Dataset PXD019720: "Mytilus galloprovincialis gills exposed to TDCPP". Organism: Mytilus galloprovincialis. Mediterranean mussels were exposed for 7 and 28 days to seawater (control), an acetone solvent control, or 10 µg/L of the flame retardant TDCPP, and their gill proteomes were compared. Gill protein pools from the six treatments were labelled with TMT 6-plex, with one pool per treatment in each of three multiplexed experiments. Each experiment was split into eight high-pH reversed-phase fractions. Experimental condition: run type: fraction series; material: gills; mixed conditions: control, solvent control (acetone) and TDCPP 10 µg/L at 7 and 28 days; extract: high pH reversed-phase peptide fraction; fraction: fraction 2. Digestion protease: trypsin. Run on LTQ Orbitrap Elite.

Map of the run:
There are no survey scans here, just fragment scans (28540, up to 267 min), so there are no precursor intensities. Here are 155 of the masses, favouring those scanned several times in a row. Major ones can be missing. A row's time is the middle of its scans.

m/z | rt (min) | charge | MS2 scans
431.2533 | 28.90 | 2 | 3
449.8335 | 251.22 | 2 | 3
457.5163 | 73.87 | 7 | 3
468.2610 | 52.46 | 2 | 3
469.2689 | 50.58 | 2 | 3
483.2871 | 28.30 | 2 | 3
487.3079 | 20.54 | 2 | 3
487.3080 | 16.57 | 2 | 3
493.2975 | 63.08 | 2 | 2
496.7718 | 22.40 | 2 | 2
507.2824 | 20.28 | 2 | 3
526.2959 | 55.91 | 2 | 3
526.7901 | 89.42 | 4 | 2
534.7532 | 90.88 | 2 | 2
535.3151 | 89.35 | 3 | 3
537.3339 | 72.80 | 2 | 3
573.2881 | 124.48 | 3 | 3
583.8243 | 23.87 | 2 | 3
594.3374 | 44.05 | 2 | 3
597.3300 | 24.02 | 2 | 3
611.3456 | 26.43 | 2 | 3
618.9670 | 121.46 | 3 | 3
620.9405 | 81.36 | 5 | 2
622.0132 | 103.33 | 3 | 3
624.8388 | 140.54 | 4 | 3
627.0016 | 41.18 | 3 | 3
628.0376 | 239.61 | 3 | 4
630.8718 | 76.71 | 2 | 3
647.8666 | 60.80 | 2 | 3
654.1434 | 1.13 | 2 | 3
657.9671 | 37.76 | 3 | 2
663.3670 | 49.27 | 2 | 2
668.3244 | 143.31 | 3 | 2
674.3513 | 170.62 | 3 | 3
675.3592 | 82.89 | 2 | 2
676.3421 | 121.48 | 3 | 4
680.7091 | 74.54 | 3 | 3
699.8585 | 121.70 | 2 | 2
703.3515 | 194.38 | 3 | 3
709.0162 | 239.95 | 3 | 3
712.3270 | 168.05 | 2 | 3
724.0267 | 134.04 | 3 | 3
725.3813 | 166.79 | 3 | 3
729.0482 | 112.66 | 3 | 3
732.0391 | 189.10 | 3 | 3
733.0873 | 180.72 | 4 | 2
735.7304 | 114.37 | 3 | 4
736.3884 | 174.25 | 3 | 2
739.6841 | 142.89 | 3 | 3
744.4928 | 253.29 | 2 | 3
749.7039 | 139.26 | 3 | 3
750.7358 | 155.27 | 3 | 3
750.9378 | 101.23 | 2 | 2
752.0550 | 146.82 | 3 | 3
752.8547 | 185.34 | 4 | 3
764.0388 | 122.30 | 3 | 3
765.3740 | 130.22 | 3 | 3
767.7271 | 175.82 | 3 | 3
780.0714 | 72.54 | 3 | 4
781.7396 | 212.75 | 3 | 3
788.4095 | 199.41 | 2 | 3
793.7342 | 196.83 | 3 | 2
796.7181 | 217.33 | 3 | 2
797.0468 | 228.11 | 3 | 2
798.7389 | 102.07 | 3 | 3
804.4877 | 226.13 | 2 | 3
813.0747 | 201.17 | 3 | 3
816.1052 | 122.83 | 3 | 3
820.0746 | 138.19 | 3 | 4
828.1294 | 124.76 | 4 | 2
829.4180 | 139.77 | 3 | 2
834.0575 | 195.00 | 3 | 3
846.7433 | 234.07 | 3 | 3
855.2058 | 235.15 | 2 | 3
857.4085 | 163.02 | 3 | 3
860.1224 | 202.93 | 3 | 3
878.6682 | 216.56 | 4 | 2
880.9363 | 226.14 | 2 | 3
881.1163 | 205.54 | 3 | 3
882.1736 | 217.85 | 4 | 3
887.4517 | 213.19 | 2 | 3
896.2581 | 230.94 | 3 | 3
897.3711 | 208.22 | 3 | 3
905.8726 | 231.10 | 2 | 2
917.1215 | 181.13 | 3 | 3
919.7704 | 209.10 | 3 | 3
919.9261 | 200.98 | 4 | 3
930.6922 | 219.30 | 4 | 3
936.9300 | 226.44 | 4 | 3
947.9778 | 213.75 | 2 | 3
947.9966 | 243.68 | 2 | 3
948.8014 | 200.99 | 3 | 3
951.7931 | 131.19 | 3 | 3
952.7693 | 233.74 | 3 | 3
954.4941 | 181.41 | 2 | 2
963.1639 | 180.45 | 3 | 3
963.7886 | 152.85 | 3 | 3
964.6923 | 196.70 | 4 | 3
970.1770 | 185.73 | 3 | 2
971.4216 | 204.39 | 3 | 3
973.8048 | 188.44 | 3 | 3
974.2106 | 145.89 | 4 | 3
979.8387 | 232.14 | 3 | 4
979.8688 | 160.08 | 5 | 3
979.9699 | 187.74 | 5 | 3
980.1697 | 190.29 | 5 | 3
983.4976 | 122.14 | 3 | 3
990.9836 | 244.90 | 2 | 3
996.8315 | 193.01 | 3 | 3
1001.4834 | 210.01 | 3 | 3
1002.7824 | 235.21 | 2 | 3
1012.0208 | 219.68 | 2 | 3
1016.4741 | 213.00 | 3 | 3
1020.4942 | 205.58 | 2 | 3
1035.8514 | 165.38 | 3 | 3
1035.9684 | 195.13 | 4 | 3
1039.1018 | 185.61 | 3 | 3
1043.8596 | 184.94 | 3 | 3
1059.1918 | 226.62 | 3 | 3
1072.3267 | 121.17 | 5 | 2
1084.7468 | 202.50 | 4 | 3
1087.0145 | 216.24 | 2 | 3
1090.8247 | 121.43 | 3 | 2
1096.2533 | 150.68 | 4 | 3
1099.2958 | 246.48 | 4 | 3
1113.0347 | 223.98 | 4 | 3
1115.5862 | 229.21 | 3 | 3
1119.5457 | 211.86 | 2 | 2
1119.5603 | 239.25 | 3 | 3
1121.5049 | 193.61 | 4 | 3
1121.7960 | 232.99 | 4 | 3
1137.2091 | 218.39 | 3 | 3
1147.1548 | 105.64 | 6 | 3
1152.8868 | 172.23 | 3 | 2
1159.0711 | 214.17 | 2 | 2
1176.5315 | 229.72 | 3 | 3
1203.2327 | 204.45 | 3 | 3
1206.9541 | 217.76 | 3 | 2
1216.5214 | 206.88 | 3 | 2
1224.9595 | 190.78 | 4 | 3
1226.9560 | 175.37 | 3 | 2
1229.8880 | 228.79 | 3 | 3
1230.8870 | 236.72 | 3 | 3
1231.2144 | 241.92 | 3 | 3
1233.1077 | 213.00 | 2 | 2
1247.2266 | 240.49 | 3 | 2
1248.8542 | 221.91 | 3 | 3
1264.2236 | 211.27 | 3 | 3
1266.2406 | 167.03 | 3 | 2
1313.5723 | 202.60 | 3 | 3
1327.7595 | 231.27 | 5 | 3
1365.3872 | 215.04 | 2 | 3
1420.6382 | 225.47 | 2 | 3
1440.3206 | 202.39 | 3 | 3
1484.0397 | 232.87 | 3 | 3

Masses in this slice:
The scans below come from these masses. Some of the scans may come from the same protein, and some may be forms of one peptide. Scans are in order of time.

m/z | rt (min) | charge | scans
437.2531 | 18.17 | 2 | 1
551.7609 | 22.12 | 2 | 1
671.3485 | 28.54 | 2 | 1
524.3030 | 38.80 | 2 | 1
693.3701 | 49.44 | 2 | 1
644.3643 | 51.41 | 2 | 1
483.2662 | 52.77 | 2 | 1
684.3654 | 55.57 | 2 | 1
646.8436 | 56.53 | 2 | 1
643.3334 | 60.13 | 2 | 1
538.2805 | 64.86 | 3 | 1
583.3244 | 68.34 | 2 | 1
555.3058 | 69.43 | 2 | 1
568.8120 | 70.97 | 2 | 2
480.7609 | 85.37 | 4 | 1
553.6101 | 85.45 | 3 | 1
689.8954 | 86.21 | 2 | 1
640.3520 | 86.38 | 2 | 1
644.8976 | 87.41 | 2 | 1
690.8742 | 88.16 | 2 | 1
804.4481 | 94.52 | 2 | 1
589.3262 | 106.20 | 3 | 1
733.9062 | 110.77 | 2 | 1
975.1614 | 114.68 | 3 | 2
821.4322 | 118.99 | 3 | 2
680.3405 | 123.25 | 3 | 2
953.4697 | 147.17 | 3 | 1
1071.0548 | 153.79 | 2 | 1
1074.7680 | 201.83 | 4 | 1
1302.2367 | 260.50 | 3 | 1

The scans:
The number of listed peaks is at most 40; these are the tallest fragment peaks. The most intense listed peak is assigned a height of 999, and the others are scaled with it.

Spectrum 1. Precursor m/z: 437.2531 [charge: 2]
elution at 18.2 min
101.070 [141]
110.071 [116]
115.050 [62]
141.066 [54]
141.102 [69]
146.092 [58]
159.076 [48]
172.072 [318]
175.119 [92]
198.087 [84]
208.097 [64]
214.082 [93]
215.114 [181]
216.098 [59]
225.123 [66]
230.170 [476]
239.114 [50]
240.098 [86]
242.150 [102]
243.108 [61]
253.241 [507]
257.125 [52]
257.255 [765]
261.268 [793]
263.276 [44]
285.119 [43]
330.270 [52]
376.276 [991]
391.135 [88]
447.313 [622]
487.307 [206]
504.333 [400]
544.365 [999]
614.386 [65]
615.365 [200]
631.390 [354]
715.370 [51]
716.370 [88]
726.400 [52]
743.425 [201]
Annotated peaks:
ion	m/z
b2	115.05
b3	172.07
int GAS-H2O	198.09
a4	215.11
int GAS	216.10
intact tag	230.17
b4	243.11
y1	376.28
y2	447.31
y3	544.37
Rank 1: GGGASPAK(+229.16)
Chance of being right: 0.99
Protein: High mobility group protein B1 (MGAL_10B077304, A0A8B6H1K1)

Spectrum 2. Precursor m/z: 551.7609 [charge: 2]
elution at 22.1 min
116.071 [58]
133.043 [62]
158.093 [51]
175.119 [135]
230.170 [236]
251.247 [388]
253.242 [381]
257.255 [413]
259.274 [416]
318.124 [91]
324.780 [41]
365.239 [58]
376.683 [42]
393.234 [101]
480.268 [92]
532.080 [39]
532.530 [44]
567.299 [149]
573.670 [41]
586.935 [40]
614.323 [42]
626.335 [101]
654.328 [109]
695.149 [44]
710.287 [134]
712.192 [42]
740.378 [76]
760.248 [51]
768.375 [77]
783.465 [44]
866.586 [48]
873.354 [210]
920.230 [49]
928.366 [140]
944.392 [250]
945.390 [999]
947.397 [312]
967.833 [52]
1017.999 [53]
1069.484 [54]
Annotated peaks:
ion	m/z
Imm-C(cam)	133.04
y1-NH3	158.09
y1	175.12
intact tag	230.17
y2-NH3	318.12
a1	365.24
b1	393.23
b2	480.27
b3	567.30
a4	626.34
b4	654.33
y6	710.29
a5	740.38
b5	768.38
Rank 1: (+229.16)-YSSSNC(+57.02)R
Chance of being right: 0.85
Protein: Transglutaminase 1 (MGAL_10B082882, A0A8B6EMR0)

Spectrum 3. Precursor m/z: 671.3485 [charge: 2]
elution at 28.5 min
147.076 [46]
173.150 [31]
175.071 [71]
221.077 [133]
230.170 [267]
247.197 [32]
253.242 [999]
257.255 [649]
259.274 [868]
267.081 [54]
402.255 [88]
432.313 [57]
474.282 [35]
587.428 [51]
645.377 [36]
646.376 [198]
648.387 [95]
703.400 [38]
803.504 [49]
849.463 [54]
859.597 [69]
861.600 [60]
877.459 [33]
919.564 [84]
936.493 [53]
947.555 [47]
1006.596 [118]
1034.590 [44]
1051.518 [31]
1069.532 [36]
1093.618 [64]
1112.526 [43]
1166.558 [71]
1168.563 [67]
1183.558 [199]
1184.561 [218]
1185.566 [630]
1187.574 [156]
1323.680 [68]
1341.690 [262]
Annotated peaks:
ion	m/z
y2	221.08
intact tag	230.17
b5^2+	474.28
b1	587.43
b3	803.50
a5	919.56
b5	947.56
a6	1006.60
b6	1034.59
precursor	1341.69
Rank 1: (+229.16)-K(+229.16)TDGSSSSD
Chance of being right: 0.90
Protein: ATP synthase F1 subunit epsilon (MGAL_10B018204, A0A8B6EGJ2)

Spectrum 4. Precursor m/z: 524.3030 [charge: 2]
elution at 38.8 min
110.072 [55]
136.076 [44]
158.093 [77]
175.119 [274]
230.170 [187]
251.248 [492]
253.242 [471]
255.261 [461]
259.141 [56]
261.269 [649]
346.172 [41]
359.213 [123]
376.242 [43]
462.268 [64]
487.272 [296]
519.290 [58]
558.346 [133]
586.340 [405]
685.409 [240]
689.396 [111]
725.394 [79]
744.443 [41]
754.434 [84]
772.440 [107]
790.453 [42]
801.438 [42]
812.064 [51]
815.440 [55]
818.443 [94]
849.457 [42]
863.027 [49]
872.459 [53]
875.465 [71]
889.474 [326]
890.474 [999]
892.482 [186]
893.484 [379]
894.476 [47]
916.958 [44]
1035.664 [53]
Annotated peaks:
ion	m/z
y1-NH3	158.09
y1	175.12
intact tag	230.17
y2-NH3	259.14
y3-NH3	346.17
b1	359.21
y4	462.27
b2	487.27
a3	558.35
b3	586.34
b4	685.41
y6	689.40
a5	744.44
b5-H2O	754.43
b5	772.44
Rank 1: (+229.16)-EQVVSTR
Chance of being right: 0.98
Protein: KY-like immunoglobulin-like domain-containing protein (MGAL_10B000226, A0A8B6E6F7)

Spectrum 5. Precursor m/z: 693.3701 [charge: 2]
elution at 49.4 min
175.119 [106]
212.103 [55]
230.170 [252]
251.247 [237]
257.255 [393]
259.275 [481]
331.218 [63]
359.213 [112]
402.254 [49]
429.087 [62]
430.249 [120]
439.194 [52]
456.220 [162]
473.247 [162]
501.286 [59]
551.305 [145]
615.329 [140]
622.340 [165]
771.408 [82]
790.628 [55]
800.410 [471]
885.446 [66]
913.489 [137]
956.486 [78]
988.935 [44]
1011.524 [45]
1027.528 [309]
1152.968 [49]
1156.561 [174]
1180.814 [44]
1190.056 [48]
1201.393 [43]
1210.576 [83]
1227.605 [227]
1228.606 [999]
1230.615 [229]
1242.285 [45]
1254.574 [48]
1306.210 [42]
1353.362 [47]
Annotated peaks:
ion	m/z
y1	175.12
intact tag	230.17
a1	331.22
b1	359.21
a2	402.25
b2	430.25
y4-NH3	456.22
y4	473.25
b3	501.29
b4	615.33
y8	771.41
b7	800.41
y9	885.45
b8	913.49
y10	956.49
y11	1027.53
Rank 1: (+229.16)-EAANAGGIPNSR
Chance of being right: 0.99
Protein: a variant or close relative of Uncharacterized protein (MGAL_10B048713, A0A8B6BMQ0)

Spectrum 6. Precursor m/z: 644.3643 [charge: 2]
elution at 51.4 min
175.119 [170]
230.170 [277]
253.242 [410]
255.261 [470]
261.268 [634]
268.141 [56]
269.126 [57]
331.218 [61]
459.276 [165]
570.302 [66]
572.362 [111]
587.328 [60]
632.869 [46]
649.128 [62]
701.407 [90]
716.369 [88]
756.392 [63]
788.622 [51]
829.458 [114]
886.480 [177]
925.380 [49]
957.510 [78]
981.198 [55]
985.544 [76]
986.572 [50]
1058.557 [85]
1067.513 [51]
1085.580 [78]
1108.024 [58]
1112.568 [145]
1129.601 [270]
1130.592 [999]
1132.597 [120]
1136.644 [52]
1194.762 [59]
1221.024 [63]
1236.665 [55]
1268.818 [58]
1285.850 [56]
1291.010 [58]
Annotated peaks:
ion	m/z
y1	175.12
intact tag	230.17
b1	331.22
b2	459.28
y5-NH3	570.30
b3	572.36
y5	587.33
b4	701.41
y6	716.37
b5	829.46
b6	886.48
y8	957.51
b7	985.54
Rank 1: (+229.16)-TQIEQGVQR
Chance of being right: 0.99
Protein: Tetraspanin (MGAL_10B078937, A0A8B6D463)

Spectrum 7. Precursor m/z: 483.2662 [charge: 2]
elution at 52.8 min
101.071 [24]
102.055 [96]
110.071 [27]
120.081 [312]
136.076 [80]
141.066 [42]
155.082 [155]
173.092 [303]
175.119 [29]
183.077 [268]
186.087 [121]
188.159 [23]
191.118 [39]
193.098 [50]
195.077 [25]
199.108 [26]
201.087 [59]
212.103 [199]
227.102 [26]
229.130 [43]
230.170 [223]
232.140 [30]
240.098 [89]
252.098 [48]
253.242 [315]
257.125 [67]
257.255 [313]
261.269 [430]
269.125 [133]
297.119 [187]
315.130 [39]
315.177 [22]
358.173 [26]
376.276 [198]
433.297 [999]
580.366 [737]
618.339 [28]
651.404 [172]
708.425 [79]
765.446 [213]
Annotated peaks:
ion	m/z
a1	102.06
Imm-F	120.08
a2	173.09
b2-H2O	183.08
int AGG	186.09
b2	201.09
intact tag	230.17
b3-H2O	240.10
int AGGA	257.13
b4-H2O	297.12
b4	315.13
y1	376.28
y2	433.30
y3	580.37
y4	651.40
y5	708.43
y6	765.45
Rank 1: EAGGAFGK(+229.16)
Chance of being right: 0.99
Protein: ATP synthase F1 subunit epsilon (MGAL_10B018204, A0A8B6EGJ2)

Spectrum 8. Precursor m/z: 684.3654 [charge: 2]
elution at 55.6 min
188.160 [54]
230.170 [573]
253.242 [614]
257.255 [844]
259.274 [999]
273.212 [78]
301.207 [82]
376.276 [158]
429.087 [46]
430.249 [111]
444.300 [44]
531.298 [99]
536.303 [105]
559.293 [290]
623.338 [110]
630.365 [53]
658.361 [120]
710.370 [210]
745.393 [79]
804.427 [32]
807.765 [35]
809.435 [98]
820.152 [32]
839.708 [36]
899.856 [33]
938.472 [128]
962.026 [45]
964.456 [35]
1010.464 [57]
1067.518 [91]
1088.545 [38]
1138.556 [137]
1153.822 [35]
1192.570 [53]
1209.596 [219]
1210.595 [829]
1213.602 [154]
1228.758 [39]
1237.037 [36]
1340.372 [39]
Annotated peaks:
ion	m/z
intact tag	230.17
a1	273.21
b1	301.21
y1	376.28
b2	430.25
a3	531.30
y2	536.30
b3	559.29
y3	623.34
a4	630.37
b4	658.36
y4	710.37
b5	745.39
y5	809.44
y6	938.47
y7	1067.52
Rank 1: (+229.16)-AEEVSSC(+57.02)K(+229.16)
Chance of being right: 0.99
Protein: Copine-8 (MGAL_10B008809, A0A8B6FRD8)

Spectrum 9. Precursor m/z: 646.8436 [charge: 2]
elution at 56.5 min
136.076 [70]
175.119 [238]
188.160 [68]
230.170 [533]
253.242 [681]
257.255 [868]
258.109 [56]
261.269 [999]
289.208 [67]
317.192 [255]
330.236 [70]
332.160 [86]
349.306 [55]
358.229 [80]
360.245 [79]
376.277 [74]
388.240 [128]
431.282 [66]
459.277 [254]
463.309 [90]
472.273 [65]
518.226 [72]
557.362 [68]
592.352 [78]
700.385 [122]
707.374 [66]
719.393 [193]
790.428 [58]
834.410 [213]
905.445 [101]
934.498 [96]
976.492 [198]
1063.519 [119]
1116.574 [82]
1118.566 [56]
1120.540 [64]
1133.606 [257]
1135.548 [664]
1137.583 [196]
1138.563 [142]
Annotated peaks:
ion	m/z
Imm-Y	136.08
y1	175.12
intact tag	230.17
int AAD	258.11
a1	289.21
y3	317.19
int APY	332.16
a2	360.25
b2	388.24
a3	431.28
b3	459.28
int PYAAD	518.23
b5	719.39
b6	790.43
y8	834.41
y9	905.45
b8	976.49
b10	1118.57
Rank 1: (+229.16)-SAAPYAADAAR
Chance of being right: 0.99
Protein: dynamin GTPase (MGAL_10B034037, A0A8B6FL00)

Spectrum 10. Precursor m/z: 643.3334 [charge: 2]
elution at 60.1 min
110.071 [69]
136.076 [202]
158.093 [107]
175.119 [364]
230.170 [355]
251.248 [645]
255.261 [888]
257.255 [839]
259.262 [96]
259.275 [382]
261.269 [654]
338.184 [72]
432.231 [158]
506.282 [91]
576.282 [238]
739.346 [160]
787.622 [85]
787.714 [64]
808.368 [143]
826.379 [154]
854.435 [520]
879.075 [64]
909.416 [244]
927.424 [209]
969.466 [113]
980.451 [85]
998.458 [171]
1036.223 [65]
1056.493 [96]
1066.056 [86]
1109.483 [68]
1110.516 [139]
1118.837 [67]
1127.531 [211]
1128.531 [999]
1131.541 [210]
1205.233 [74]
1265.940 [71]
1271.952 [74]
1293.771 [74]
Annotated peaks:
ion	m/z
Imm-Y	136.08
y1-NH3	158.09
y1	175.12
intact tag	230.17
b2	432.23
b4	576.28
b5	739.35
b6-H2O	808.37
b6	826.38
y8	854.44
b7-H2O	909.42
b7	927.42
y9	969.47
b8-H2O	980.45
b8	998.46
Rank 1: (+229.16)-SDGSYSTAIR
Chance of being right: 0.99
Protein: Apextrin C-terminal domain-containing protein (MGAL_10B084002, A0A8B6DXX6)

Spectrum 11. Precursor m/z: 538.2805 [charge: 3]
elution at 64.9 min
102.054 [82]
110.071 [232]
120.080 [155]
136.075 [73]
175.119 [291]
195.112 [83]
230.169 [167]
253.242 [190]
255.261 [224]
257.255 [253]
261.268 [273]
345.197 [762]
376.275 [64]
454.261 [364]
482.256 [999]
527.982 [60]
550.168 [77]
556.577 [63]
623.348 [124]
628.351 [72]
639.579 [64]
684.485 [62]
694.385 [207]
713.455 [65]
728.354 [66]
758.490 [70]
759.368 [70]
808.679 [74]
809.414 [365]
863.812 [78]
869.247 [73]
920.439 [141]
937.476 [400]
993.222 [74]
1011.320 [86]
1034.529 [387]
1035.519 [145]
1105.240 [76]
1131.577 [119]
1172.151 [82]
Annotated peaks:
ion	m/z
Imm-H	110.07
Imm-F	120.08
y1	175.12
int PP	195.11
intact tag	230.17
b1	345.20
a2	454.26
b2	482.26
y5	623.35
y6	694.39
y7	809.41
y8-NH3	920.44
y8	937.48
y9	1034.53
y10	1131.58
Rank 1: (+229.16)-DHPPQDATFVTR
Chance of being right: 0.99
Protein: Blast:Alpha-protein kinase vwkA (MGAL_10B094518, A0A8B6BSJ9)

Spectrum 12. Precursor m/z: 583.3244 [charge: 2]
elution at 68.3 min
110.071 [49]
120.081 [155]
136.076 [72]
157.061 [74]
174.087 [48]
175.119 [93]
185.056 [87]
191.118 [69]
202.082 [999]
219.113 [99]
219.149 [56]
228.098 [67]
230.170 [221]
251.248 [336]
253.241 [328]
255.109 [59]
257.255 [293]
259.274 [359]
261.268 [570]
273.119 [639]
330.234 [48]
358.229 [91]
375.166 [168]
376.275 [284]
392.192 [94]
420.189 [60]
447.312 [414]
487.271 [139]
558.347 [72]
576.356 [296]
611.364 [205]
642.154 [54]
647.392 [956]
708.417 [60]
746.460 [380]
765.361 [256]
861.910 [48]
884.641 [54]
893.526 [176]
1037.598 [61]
Annotated peaks:
ion	m/z
Imm-F	120.08
a2	174.09
b2-NH3	185.06
int AF-CO	191.12
b2	202.08
int AF	219.11
intact tag	230.17
b3-H2O	255.11
b3	273.12
y1	376.28
a4	392.19
b4	420.19
y2	447.31
y3-H2O	558.35
y3	576.36
y4	647.39
y5	746.46
y6	893.53
Rank 1: SNAFVAEAK(+229.16)
Chance of being right: 0.99
Protein: Malate dehydrogenase (MGAL_10B042068, A0A8B6C2Y2)

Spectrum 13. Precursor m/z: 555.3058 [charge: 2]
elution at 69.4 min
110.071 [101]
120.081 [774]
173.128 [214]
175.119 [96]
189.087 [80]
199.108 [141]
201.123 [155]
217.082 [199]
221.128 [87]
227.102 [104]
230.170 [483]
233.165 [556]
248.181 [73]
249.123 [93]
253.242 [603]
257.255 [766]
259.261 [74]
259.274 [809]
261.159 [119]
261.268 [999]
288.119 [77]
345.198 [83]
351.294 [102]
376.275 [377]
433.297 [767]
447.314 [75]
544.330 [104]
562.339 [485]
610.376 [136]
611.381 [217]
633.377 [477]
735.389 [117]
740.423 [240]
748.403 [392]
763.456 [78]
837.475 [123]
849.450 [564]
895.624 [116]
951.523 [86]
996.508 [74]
Annotated peaks: nothing assigned
Rank 1: no reliable match

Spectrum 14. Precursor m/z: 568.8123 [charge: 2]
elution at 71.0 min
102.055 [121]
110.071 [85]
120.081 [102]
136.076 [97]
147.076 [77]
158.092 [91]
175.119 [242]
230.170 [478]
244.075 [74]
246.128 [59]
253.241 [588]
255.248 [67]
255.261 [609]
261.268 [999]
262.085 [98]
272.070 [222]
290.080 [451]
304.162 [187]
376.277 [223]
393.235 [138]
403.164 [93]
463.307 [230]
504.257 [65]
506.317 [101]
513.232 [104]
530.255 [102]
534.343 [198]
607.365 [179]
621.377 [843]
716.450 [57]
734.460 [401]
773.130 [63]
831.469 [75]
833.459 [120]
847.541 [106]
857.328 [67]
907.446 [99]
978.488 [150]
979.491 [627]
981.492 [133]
Annotated peaks:
ion	m/z
Imm-E	102.06
Imm-Y	136.08
y1-NH3	158.09
y1	175.12
intact tag	230.17
y2	304.16
b1	393.24
b2	506.32
y4-NH3	513.23
y4	530.26
b3	607.37
b5	833.46
Rank 1: (+229.16)-YLTPEER
Chance of being right: 0.80
Protein: Motile sperm domain-containing protein 2 (MGAL_10B092197B, A0A8B6E7J3), if the peptide is right

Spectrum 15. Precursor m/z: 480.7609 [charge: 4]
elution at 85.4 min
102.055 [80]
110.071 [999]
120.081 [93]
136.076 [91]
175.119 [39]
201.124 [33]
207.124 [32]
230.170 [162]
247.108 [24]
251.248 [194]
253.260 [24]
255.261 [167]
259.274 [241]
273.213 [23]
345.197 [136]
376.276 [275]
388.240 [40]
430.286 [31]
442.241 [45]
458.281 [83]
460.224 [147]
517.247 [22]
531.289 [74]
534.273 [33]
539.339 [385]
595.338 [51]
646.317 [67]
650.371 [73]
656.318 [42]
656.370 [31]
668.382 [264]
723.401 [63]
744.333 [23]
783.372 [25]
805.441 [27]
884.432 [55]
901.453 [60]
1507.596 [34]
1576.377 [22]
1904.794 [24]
Annotated peaks:
ion	m/z
Imm-E	102.06
Imm-H	110.07
Imm-Y	136.08
intact tag	230.17
b1	345.20
y1	376.28
int DGRL	442.24
b2	460.22
b3	517.25
y2	539.34
y3-H2O	650.37
b4-NH3	656.32
y3	668.38
y4	805.44
b6-NH3	884.43
b6	901.45
Rank 1: (+229.16)-DDGRLDITHEYK(+229.16)
Chance of being right: 0.99
Protein: Transglutaminase 1 (MGAL_10B082882, A0A8B6EMR0)

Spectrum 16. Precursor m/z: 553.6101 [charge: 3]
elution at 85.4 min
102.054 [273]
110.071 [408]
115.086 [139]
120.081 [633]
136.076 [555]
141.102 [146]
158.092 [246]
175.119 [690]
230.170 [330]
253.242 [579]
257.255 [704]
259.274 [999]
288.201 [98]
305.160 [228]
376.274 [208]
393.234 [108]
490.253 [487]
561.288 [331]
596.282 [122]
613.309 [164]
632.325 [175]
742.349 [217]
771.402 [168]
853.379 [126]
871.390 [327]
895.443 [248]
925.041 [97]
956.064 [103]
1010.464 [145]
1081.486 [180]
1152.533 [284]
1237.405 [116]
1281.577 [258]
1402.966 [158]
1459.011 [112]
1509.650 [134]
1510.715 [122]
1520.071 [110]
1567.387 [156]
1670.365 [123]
Annotated peaks:
ion	m/z
Imm-E	102.05
Imm-F	120.08
Imm-Y	136.08
y1-NH3	158.09
y1	175.12
intact tag	230.17
y2-NH3	305.16
b2	490.25
b3	561.29
y4-NH3	596.28
y4	613.31
b4	632.33
y5	742.35
b5-NH3	771.40
y6-H2O	853.38
y6	871.39
y7-NH3	1010.46
y8-NH3	1081.49
y9-NH3	1152.53
y10-NH3	1281.58
Rank 1: (+229.16)-MEAAREEQYFR
Chance of being right: 0.99
Protein: ATP synthase F1 subunit epsilon (MGAL_10B018204, A0A8B6EGJ2)

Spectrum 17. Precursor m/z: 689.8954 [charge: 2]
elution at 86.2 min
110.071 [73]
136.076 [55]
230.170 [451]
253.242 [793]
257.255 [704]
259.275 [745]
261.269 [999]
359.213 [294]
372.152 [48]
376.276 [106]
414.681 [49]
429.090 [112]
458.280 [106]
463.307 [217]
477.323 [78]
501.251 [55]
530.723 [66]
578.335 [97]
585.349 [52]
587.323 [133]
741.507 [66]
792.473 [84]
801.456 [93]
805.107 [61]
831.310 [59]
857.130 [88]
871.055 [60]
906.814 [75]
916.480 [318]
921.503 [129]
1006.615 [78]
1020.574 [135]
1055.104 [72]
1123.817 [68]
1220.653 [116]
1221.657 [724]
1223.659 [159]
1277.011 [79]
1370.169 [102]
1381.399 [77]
Annotated peaks:
ion	m/z
intact tag	230.17
b1	359.21
y1	376.28
b2	458.28
y2	463.31
y3	578.34
b3	587.32
y5	792.47
b5	801.46
b6	916.48
y6	921.50
y7	1020.57
Rank 1: (+229.16)-EVETLDSK(+229.16)
Chance of being right: 0.99
Protein: Rieske domain-containing protein (MGAL_10B086507, A0A8B6CDT6)

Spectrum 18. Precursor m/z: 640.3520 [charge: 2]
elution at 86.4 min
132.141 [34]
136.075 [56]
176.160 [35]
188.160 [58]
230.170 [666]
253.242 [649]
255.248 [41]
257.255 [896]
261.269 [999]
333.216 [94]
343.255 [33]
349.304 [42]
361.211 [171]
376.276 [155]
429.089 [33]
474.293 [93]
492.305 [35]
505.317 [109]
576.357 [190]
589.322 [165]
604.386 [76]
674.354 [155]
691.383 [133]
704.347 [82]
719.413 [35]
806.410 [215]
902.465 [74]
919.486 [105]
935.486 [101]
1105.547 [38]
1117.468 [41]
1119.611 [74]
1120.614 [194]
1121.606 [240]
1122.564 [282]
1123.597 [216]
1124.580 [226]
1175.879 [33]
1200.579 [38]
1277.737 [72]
Annotated peaks:
ion	m/z
intact tag	230.17
a1	333.22
b1	361.21
y1	376.28
y2	505.32
y3	576.36
b3	589.32
y4-NH3	674.35
y4	691.38
b4	704.35
y6-NH3	902.47
y6	919.49
Rank 1: (+229.16)-MVEDAEK(+229.16)
Chance of being right: 0.70
Protein: Cystathionine beta-synthase (MGAL_10B066050, A0A8B6FZ20), if the peptide is right

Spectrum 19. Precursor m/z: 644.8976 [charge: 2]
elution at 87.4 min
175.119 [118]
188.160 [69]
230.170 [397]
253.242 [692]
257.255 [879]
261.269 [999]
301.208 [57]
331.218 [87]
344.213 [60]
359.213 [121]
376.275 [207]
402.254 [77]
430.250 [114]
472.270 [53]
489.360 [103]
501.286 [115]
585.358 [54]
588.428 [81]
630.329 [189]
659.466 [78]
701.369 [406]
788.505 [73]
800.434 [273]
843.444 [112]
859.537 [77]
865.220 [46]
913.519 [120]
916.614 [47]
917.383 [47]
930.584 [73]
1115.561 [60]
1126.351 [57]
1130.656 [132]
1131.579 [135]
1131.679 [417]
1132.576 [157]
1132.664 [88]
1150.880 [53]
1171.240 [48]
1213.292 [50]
Annotated peaks:
ion	m/z
intact tag	230.17
a1	331.22
b1	359.21
y1	376.28
a2	402.25
b2	430.25
y2	489.36
b3	501.29
y3	588.43
b4	630.33
y4	659.47
b5	701.37
y5	788.51
b6	800.43
y6	859.54
b7	913.52
y7	930.58
Rank 1: (+229.16)-EAAEAVIK(+229.16)
Chance of being right: 0.99
Protein: GDP-L-fucose synthase (MGAL_10B027456, A0A8B6CCQ1)

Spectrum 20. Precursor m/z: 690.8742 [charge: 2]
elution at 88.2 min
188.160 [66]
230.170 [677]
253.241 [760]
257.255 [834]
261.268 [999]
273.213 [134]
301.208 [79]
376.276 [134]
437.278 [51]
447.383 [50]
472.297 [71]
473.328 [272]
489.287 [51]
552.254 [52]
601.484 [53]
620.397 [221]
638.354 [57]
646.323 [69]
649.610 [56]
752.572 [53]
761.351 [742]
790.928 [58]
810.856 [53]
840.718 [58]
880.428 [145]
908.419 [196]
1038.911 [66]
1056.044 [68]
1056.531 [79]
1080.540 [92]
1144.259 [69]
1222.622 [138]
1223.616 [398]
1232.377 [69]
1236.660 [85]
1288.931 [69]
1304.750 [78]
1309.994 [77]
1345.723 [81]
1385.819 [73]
Annotated peaks:
ion	m/z
intact tag	230.17
a1	273.21
b1	301.21
y1	376.28
y2	473.33
a3	489.29
y3	620.40
b4	646.32
b5	761.35
a6	880.43
b6	908.42
y7	1080.54
Rank 1: (+229.16)-ASEEDFPK(+229.16)
Chance of being right: 0.98
Protein: Engulfment and cell motility protein 1 (MGAL_10B041568, A0A8B6HTE6)

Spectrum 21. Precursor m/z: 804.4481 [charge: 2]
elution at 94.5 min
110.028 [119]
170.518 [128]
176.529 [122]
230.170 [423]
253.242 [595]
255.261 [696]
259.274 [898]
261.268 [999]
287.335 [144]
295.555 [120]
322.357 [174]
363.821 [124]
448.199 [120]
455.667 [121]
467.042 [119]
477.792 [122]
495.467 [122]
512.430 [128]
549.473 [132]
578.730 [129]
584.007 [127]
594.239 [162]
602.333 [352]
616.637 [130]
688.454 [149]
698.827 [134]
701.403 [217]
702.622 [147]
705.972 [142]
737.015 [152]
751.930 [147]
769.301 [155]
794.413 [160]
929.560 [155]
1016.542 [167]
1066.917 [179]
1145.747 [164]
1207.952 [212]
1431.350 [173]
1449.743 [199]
Annotated peaks:
ion	m/z
intact tag	230.17
b4	602.33
b5	701.40
y5	794.41
b8	1016.54
Rank 1: (+229.16)-ATEAVLSDDTK(+229.16)
Chance of being right: 0.90
Protein: Rieske domain-containing protein (MGAL_10B086507, A0A8B6CDT6)

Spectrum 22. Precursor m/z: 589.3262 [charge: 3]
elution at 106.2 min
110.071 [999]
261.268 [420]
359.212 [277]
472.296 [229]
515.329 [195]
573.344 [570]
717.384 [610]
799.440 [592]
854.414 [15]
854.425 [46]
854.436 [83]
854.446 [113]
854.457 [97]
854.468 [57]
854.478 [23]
Annotated peaks:
ion	m/z
Imm-H	110.07
b1	359.21
b2	472.30
y4	515.33
b3	573.34
y6	717.38
b5	799.44
y7	854.45
Rank 1: (+229.16)-EITPELHSDNLIR
Chance of being right: 0.99
Protein: Cadherin-like beta-sandwich-like domain-containing protein (MGAL_10B076900, A0A8B6DQ01)

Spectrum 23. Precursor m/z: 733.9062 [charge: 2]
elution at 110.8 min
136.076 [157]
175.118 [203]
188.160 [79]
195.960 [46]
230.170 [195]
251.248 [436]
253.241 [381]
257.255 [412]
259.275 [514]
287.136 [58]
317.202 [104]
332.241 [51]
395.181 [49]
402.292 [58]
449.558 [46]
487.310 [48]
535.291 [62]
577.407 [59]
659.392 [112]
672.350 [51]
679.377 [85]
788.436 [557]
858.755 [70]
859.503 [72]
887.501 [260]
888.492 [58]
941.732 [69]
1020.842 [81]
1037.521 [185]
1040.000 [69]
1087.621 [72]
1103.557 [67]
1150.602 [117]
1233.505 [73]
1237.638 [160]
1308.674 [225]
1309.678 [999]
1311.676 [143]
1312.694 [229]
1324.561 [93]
Annotated peaks:
ion	m/z
Imm-Y	136.08
y1	175.12
intact tag	230.17
y2-NH3	287.14
b1	317.20
a2	402.29
b3	487.31
b5	659.39
y5	679.38
b6	788.44
a7	859.50
b7	887.50
y9	1037.52
y10	1150.60
Rank 1: (+229.16)-SLGTAEVIYER
Chance of being right: 0.99
Protein: THO complex subunit 4 (MGAL_10B069846, A0A8B6CH34)

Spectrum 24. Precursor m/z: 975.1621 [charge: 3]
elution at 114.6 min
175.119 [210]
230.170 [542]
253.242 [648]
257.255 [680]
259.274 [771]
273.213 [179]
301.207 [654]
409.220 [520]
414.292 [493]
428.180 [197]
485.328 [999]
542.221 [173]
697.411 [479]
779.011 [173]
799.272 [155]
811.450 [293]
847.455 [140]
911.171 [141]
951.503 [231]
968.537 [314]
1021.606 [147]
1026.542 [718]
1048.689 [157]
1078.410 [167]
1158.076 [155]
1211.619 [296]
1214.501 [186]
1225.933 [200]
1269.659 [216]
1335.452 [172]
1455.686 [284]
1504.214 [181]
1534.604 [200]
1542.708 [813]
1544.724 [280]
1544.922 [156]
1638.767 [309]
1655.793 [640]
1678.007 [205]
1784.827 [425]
Annotated peaks:
ion	m/z
y1	175.12
intact tag	230.17
a1	273.21
b1	301.21
y3	409.22
b2	414.29
int PDNT	428.18
b3	485.33
int PDNTN	542.22
b5	697.41
b6	811.45
y6-NH3	951.50
y6	968.54
b8	1026.54
y8	1211.62
y10	1455.69
y11	1542.71
y12-NH3	1638.77
y12	1655.79
Rank 1: (+229.16)-AIAPDNTNIEISEDQDSK(+229.16)DAYR
Chance of being right: 0.99
Protein: Limbic system-associated membrane protein (MGAL_10B066282, A0A8B6F200)

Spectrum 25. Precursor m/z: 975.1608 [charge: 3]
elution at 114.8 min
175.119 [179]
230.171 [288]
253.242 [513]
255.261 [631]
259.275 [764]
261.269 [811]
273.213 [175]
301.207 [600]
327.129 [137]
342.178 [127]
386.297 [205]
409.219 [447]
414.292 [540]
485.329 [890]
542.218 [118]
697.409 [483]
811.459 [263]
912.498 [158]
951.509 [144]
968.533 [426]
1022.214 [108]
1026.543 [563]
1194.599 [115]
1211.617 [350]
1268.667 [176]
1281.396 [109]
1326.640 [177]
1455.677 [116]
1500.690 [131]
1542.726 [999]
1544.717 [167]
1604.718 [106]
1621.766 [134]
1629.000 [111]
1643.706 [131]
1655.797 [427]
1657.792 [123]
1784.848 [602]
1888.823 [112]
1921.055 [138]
Same precursor as scan 24 and at about the same time. Recurring here: that scan's b8, y1, y3, y6, y8, y10, y11 and y12.
Annotated peaks:
ion	m/z
y1	175.12
intact tag	230.17
a1	273.21
b1	301.21
int PDN	327.13
a2	386.30
y3	409.22
b2	414.29
b3	485.33
int PDNTN	542.22
b5	697.41
b6	811.46
b7	912.50
y6-NH3	951.51
y6	968.53
b8	1026.54
y8-NH3	1194.60
y8	1211.62
b10	1268.67
y9	1326.64
y10	1455.68
y11	1542.73
y12	1655.80
y13	1784.85
Rank 1: (+229.16)-AIAPDNTNIEISEDQDSK(+229.16)DAYR
Chance of being right: 0.99
Protein: Limbic system-associated membrane protein (MGAL_10B066282, A0A8B6F200)

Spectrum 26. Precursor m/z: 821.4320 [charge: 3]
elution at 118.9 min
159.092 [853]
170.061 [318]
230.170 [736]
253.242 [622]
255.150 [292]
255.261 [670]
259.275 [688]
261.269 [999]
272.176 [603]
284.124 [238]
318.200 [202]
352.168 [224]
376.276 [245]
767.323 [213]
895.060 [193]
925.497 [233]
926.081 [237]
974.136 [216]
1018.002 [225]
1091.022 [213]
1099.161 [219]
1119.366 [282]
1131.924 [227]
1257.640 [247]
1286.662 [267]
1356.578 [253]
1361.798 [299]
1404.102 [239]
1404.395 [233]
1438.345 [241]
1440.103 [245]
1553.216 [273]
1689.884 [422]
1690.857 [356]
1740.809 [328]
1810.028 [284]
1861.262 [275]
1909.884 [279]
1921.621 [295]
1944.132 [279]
Annotated peaks: nothing assigned
Rank 1: unknown

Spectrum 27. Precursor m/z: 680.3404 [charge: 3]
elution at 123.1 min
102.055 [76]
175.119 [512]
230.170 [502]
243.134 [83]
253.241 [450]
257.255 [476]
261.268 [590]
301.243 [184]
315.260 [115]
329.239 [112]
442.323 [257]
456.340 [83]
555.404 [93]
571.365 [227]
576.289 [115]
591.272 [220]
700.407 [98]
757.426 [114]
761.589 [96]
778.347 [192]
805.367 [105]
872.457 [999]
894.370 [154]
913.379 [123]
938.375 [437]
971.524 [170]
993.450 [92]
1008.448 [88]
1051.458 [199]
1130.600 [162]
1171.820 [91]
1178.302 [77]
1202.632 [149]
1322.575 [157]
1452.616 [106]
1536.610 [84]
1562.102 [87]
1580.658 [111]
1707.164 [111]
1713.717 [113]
Annotated peaks:
ion	m/z
Imm-E	102.06
y1	175.12
intact tag	230.17
int IE	243.13
a1	301.24
b1	329.24
b2	442.32
b3	571.37
y4-NH3	576.29
b4	700.41
b5	757.43
y6-NH3	778.35
b6	872.46
y7-NH3	938.38
b7	971.52
y8-NH3	1051.46
y11-NH3	1322.58
y13-NH3	1580.66
Rank 1: (+229.16)-VIEEGDVLC(+57.02)SDRFDR
Chance of being right: 0.99
Protein: Uncharacterized protein (MGAL_10B048713, A0A8B6BMQ0)

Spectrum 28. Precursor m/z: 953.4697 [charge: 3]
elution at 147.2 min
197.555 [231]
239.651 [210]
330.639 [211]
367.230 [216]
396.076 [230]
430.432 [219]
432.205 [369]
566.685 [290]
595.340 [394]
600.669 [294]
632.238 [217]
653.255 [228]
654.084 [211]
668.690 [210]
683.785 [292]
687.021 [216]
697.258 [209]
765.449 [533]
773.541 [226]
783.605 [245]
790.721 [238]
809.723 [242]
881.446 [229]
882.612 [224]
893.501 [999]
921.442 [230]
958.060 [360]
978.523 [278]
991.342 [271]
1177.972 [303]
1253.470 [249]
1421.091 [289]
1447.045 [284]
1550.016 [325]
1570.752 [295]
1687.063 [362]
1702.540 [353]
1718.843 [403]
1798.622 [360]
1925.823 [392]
Annotated peaks:
ion	m/z
b1	367.23
y3	432.21
b3	595.34
b5	765.45
b6	893.50
Rank 1: (+229.16)-HVEIGQPAGLDEEFGEQVYVPC(+57.02)R
Chance of being right: 0.60
Protein: Uncharacterized protein (MGAL_10B048713, A0A8B6BMQ0), if the peptide is right

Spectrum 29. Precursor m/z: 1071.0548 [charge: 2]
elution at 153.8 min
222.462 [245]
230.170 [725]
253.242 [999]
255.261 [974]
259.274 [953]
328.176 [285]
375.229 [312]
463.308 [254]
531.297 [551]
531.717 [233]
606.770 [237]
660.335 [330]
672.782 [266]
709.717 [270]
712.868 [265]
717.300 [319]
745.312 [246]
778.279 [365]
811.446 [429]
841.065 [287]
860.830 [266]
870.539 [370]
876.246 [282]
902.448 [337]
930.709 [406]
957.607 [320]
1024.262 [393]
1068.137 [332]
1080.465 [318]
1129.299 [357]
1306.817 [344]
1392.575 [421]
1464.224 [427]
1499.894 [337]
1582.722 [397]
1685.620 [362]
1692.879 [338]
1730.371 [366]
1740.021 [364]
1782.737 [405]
Annotated peaks:
ion	m/z
intact tag	230.17
y2	463.31
b3	531.30
b4	660.34
y5	811.45
Rank 1: (+229.16)-TAEELDAELEAYNSK(+229.16)
Chance of being right: 0.90
Protein: THO complex subunit 4 (MGAL_10B069846, A0A8B6CH34)

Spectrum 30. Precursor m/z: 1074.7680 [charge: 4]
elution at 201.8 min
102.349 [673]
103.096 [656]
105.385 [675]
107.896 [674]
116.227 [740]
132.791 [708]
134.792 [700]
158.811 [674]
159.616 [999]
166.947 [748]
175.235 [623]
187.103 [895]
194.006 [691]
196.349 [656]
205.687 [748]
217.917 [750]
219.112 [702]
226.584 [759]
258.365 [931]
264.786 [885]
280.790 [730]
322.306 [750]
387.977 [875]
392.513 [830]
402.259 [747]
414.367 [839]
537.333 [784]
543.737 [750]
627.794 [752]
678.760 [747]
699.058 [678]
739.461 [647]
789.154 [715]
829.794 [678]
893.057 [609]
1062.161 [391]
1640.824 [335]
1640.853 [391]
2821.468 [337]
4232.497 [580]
Annotated peaks: nothing assigned
Rank 1: no confident match

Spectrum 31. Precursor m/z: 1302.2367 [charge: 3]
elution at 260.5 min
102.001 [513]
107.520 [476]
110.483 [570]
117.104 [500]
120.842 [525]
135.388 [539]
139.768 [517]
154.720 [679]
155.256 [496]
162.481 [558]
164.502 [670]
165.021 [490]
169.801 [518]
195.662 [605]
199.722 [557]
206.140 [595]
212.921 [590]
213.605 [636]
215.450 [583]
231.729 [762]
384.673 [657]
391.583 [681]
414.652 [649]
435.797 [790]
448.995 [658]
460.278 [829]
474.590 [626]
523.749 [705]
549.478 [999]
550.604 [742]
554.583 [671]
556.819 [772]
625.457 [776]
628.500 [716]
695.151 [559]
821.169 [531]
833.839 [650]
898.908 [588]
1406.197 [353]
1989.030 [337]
Annotated peaks: nothing assigned
Rank 1: not identified

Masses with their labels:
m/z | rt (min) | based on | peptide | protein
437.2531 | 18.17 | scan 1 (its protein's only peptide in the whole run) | GGGASPAK(+229.16) | High mobility group protein B1 (A0A8B6H1K1) (rests on one peptide)
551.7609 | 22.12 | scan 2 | (+229.16)-YSSSNC(+57.02)R | Transglutaminase 1 (A0A8B6EMR0)
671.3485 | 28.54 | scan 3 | (+229.16)-K(+229.16)TDGSSSSD | ATP synthase F1 subunit epsilon (A0A8B6EGJ2)
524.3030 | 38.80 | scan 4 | (+229.16)-EQVVSTR | KY-like immunoglobulin-like domain-containing protein (A0A8B6E6F7)
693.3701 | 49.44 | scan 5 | (+229.16)-EAANAGGIPNSR | a variant or close relative of Uncharacterized protein (A0A8B6BMQ0)
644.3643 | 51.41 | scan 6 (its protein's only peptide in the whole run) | (+229.16)-TQIEQGVQR | Tetraspanin (A0A8B6D463) (rests on one peptide)
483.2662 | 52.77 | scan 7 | EAGGAFGK(+229.16) | ATP synthase F1 subunit epsilon (A0A8B6EGJ2)
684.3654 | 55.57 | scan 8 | (+229.16)-AEEVSSC(+57.02)K(+229.16) | Copine-8 (A0A8B6FRD8)
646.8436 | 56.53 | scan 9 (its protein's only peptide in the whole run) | (+229.16)-SAAPYAADAAR | dynamin GTPase (A0A8B6FL00) (rests on one peptide)
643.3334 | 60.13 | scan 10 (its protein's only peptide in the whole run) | (+229.16)-SDGSYSTAIR | Apextrin C-terminal domain-containing protein (A0A8B6DXX6) (rests on one peptide)
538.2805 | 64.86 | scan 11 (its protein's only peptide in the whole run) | (+229.16)-DHPPQDATFVTR | Blast:Alpha-protein kinase vwkA (A0A8B6BSJ9) (rests on one peptide)
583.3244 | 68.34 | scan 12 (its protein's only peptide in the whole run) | SNAFVAEAK(+229.16) | Malate dehydrogenase (A0A8B6C2Y2) (rests on one peptide)
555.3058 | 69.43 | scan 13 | unknown | -
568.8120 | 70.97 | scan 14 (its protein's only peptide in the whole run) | (+229.16)-YLTPEER (uncertain) | Motile sperm domain-containing protein 2 (A0A8B6E7J3), if the peptide is right (rests on one peptide)
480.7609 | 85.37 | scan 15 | (+229.16)-DDGRLDITHEYK(+229.16) | Transglutaminase 1 (A0A8B6EMR0)
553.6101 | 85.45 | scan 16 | (+229.16)-MEAAREEQYFR | ATP synthase F1 subunit epsilon (A0A8B6EGJ2)
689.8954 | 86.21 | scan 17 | (+229.16)-EVETLDSK(+229.16) | Rieske domain-containing protein (A0A8B6CDT6)
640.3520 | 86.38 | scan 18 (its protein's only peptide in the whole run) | (+229.16)-MVEDAEK(+229.16) (uncertain) | Cystathionine beta-synthase (A0A8B6FZ20), if the peptide is right (rests on one peptide)
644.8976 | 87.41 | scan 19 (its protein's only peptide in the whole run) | (+229.16)-EAAEAVIK(+229.16) | GDP-L-fucose synthase (A0A8B6CCQ1) (rests on one peptide)
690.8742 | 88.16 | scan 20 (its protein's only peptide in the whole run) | (+229.16)-ASEEDFPK(+229.16) | Engulfment and cell motility protein 1 (A0A8B6HTE6) (rests on one peptide)
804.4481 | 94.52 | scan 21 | (+229.16)-ATEAVLSDDTK(+229.16) | Rieske domain-containing protein (A0A8B6CDT6)
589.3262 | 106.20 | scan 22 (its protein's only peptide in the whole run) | (+229.16)-EITPELHSDNLIR | Cadherin-like beta-sandwich-like domain-containing protein (A0A8B6DQ01) (rests on one peptide)
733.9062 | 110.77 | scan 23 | (+229.16)-SLGTAEVIYER | THO complex subunit 4 (A0A8B6CH34)
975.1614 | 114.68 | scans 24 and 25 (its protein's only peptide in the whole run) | (+229.16)-AIAPDNTNIEISEDQDSK(+229.16)DAYR | Limbic system-associated membrane protein (A0A8B6F200) (rests on one peptide)
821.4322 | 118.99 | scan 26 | unknown | -
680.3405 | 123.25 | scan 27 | (+229.16)-VIEEGDVLC(+57.02)SDRFDR | Uncharacterized protein (A0A8B6BMQ0)
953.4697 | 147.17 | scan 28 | (+229.16)-HVEIGQPAGLDEEFGEQVYVPC(+57.02)R (uncertain) | Uncharacterized protein (A0A8B6BMQ0), if the peptide is right
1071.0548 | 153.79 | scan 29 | (+229.16)-TAEELDAELEAYNSK(+229.16) | THO complex subunit 4 (A0A8B6CH34)
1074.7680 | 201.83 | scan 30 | unknown | -
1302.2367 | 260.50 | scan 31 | unknown | -

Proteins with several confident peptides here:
- Scans 2 and 15: 2 peptides of Transglutaminase 1 (MGAL_10B082882, A0A8B6EMR0). These scans cover residues 29-35 and 623-634 of its 880 residues.
- Scans 3, 7 and 16: 3 peptides of ATP synthase F1 subunit epsilon (MGAL_10B018204, A0A8B6EGJ2). These scans cover residues 21-39 and 87-95 of its 95 residues.
- Scans 5 and 27: 2 peptides of Uncharacterized protein (MGAL_10B048713, A0A8B6BMQ0) or of its close relatives. Scan 28 may belong here too.
- Scans 17 and 21: 2 peptides of Rieske domain-containing protein (MGAL_10B086507, A0A8B6CDT6). These scans cover residues 108-115 and 730-740 of its 939 residues.
- Scans 23 and 29: 2 peptides of THO complex subunit 4 (MGAL_10B069846, A0A8B6CH34). These scans cover residues 161-171 and 272-286 of its 290 residues.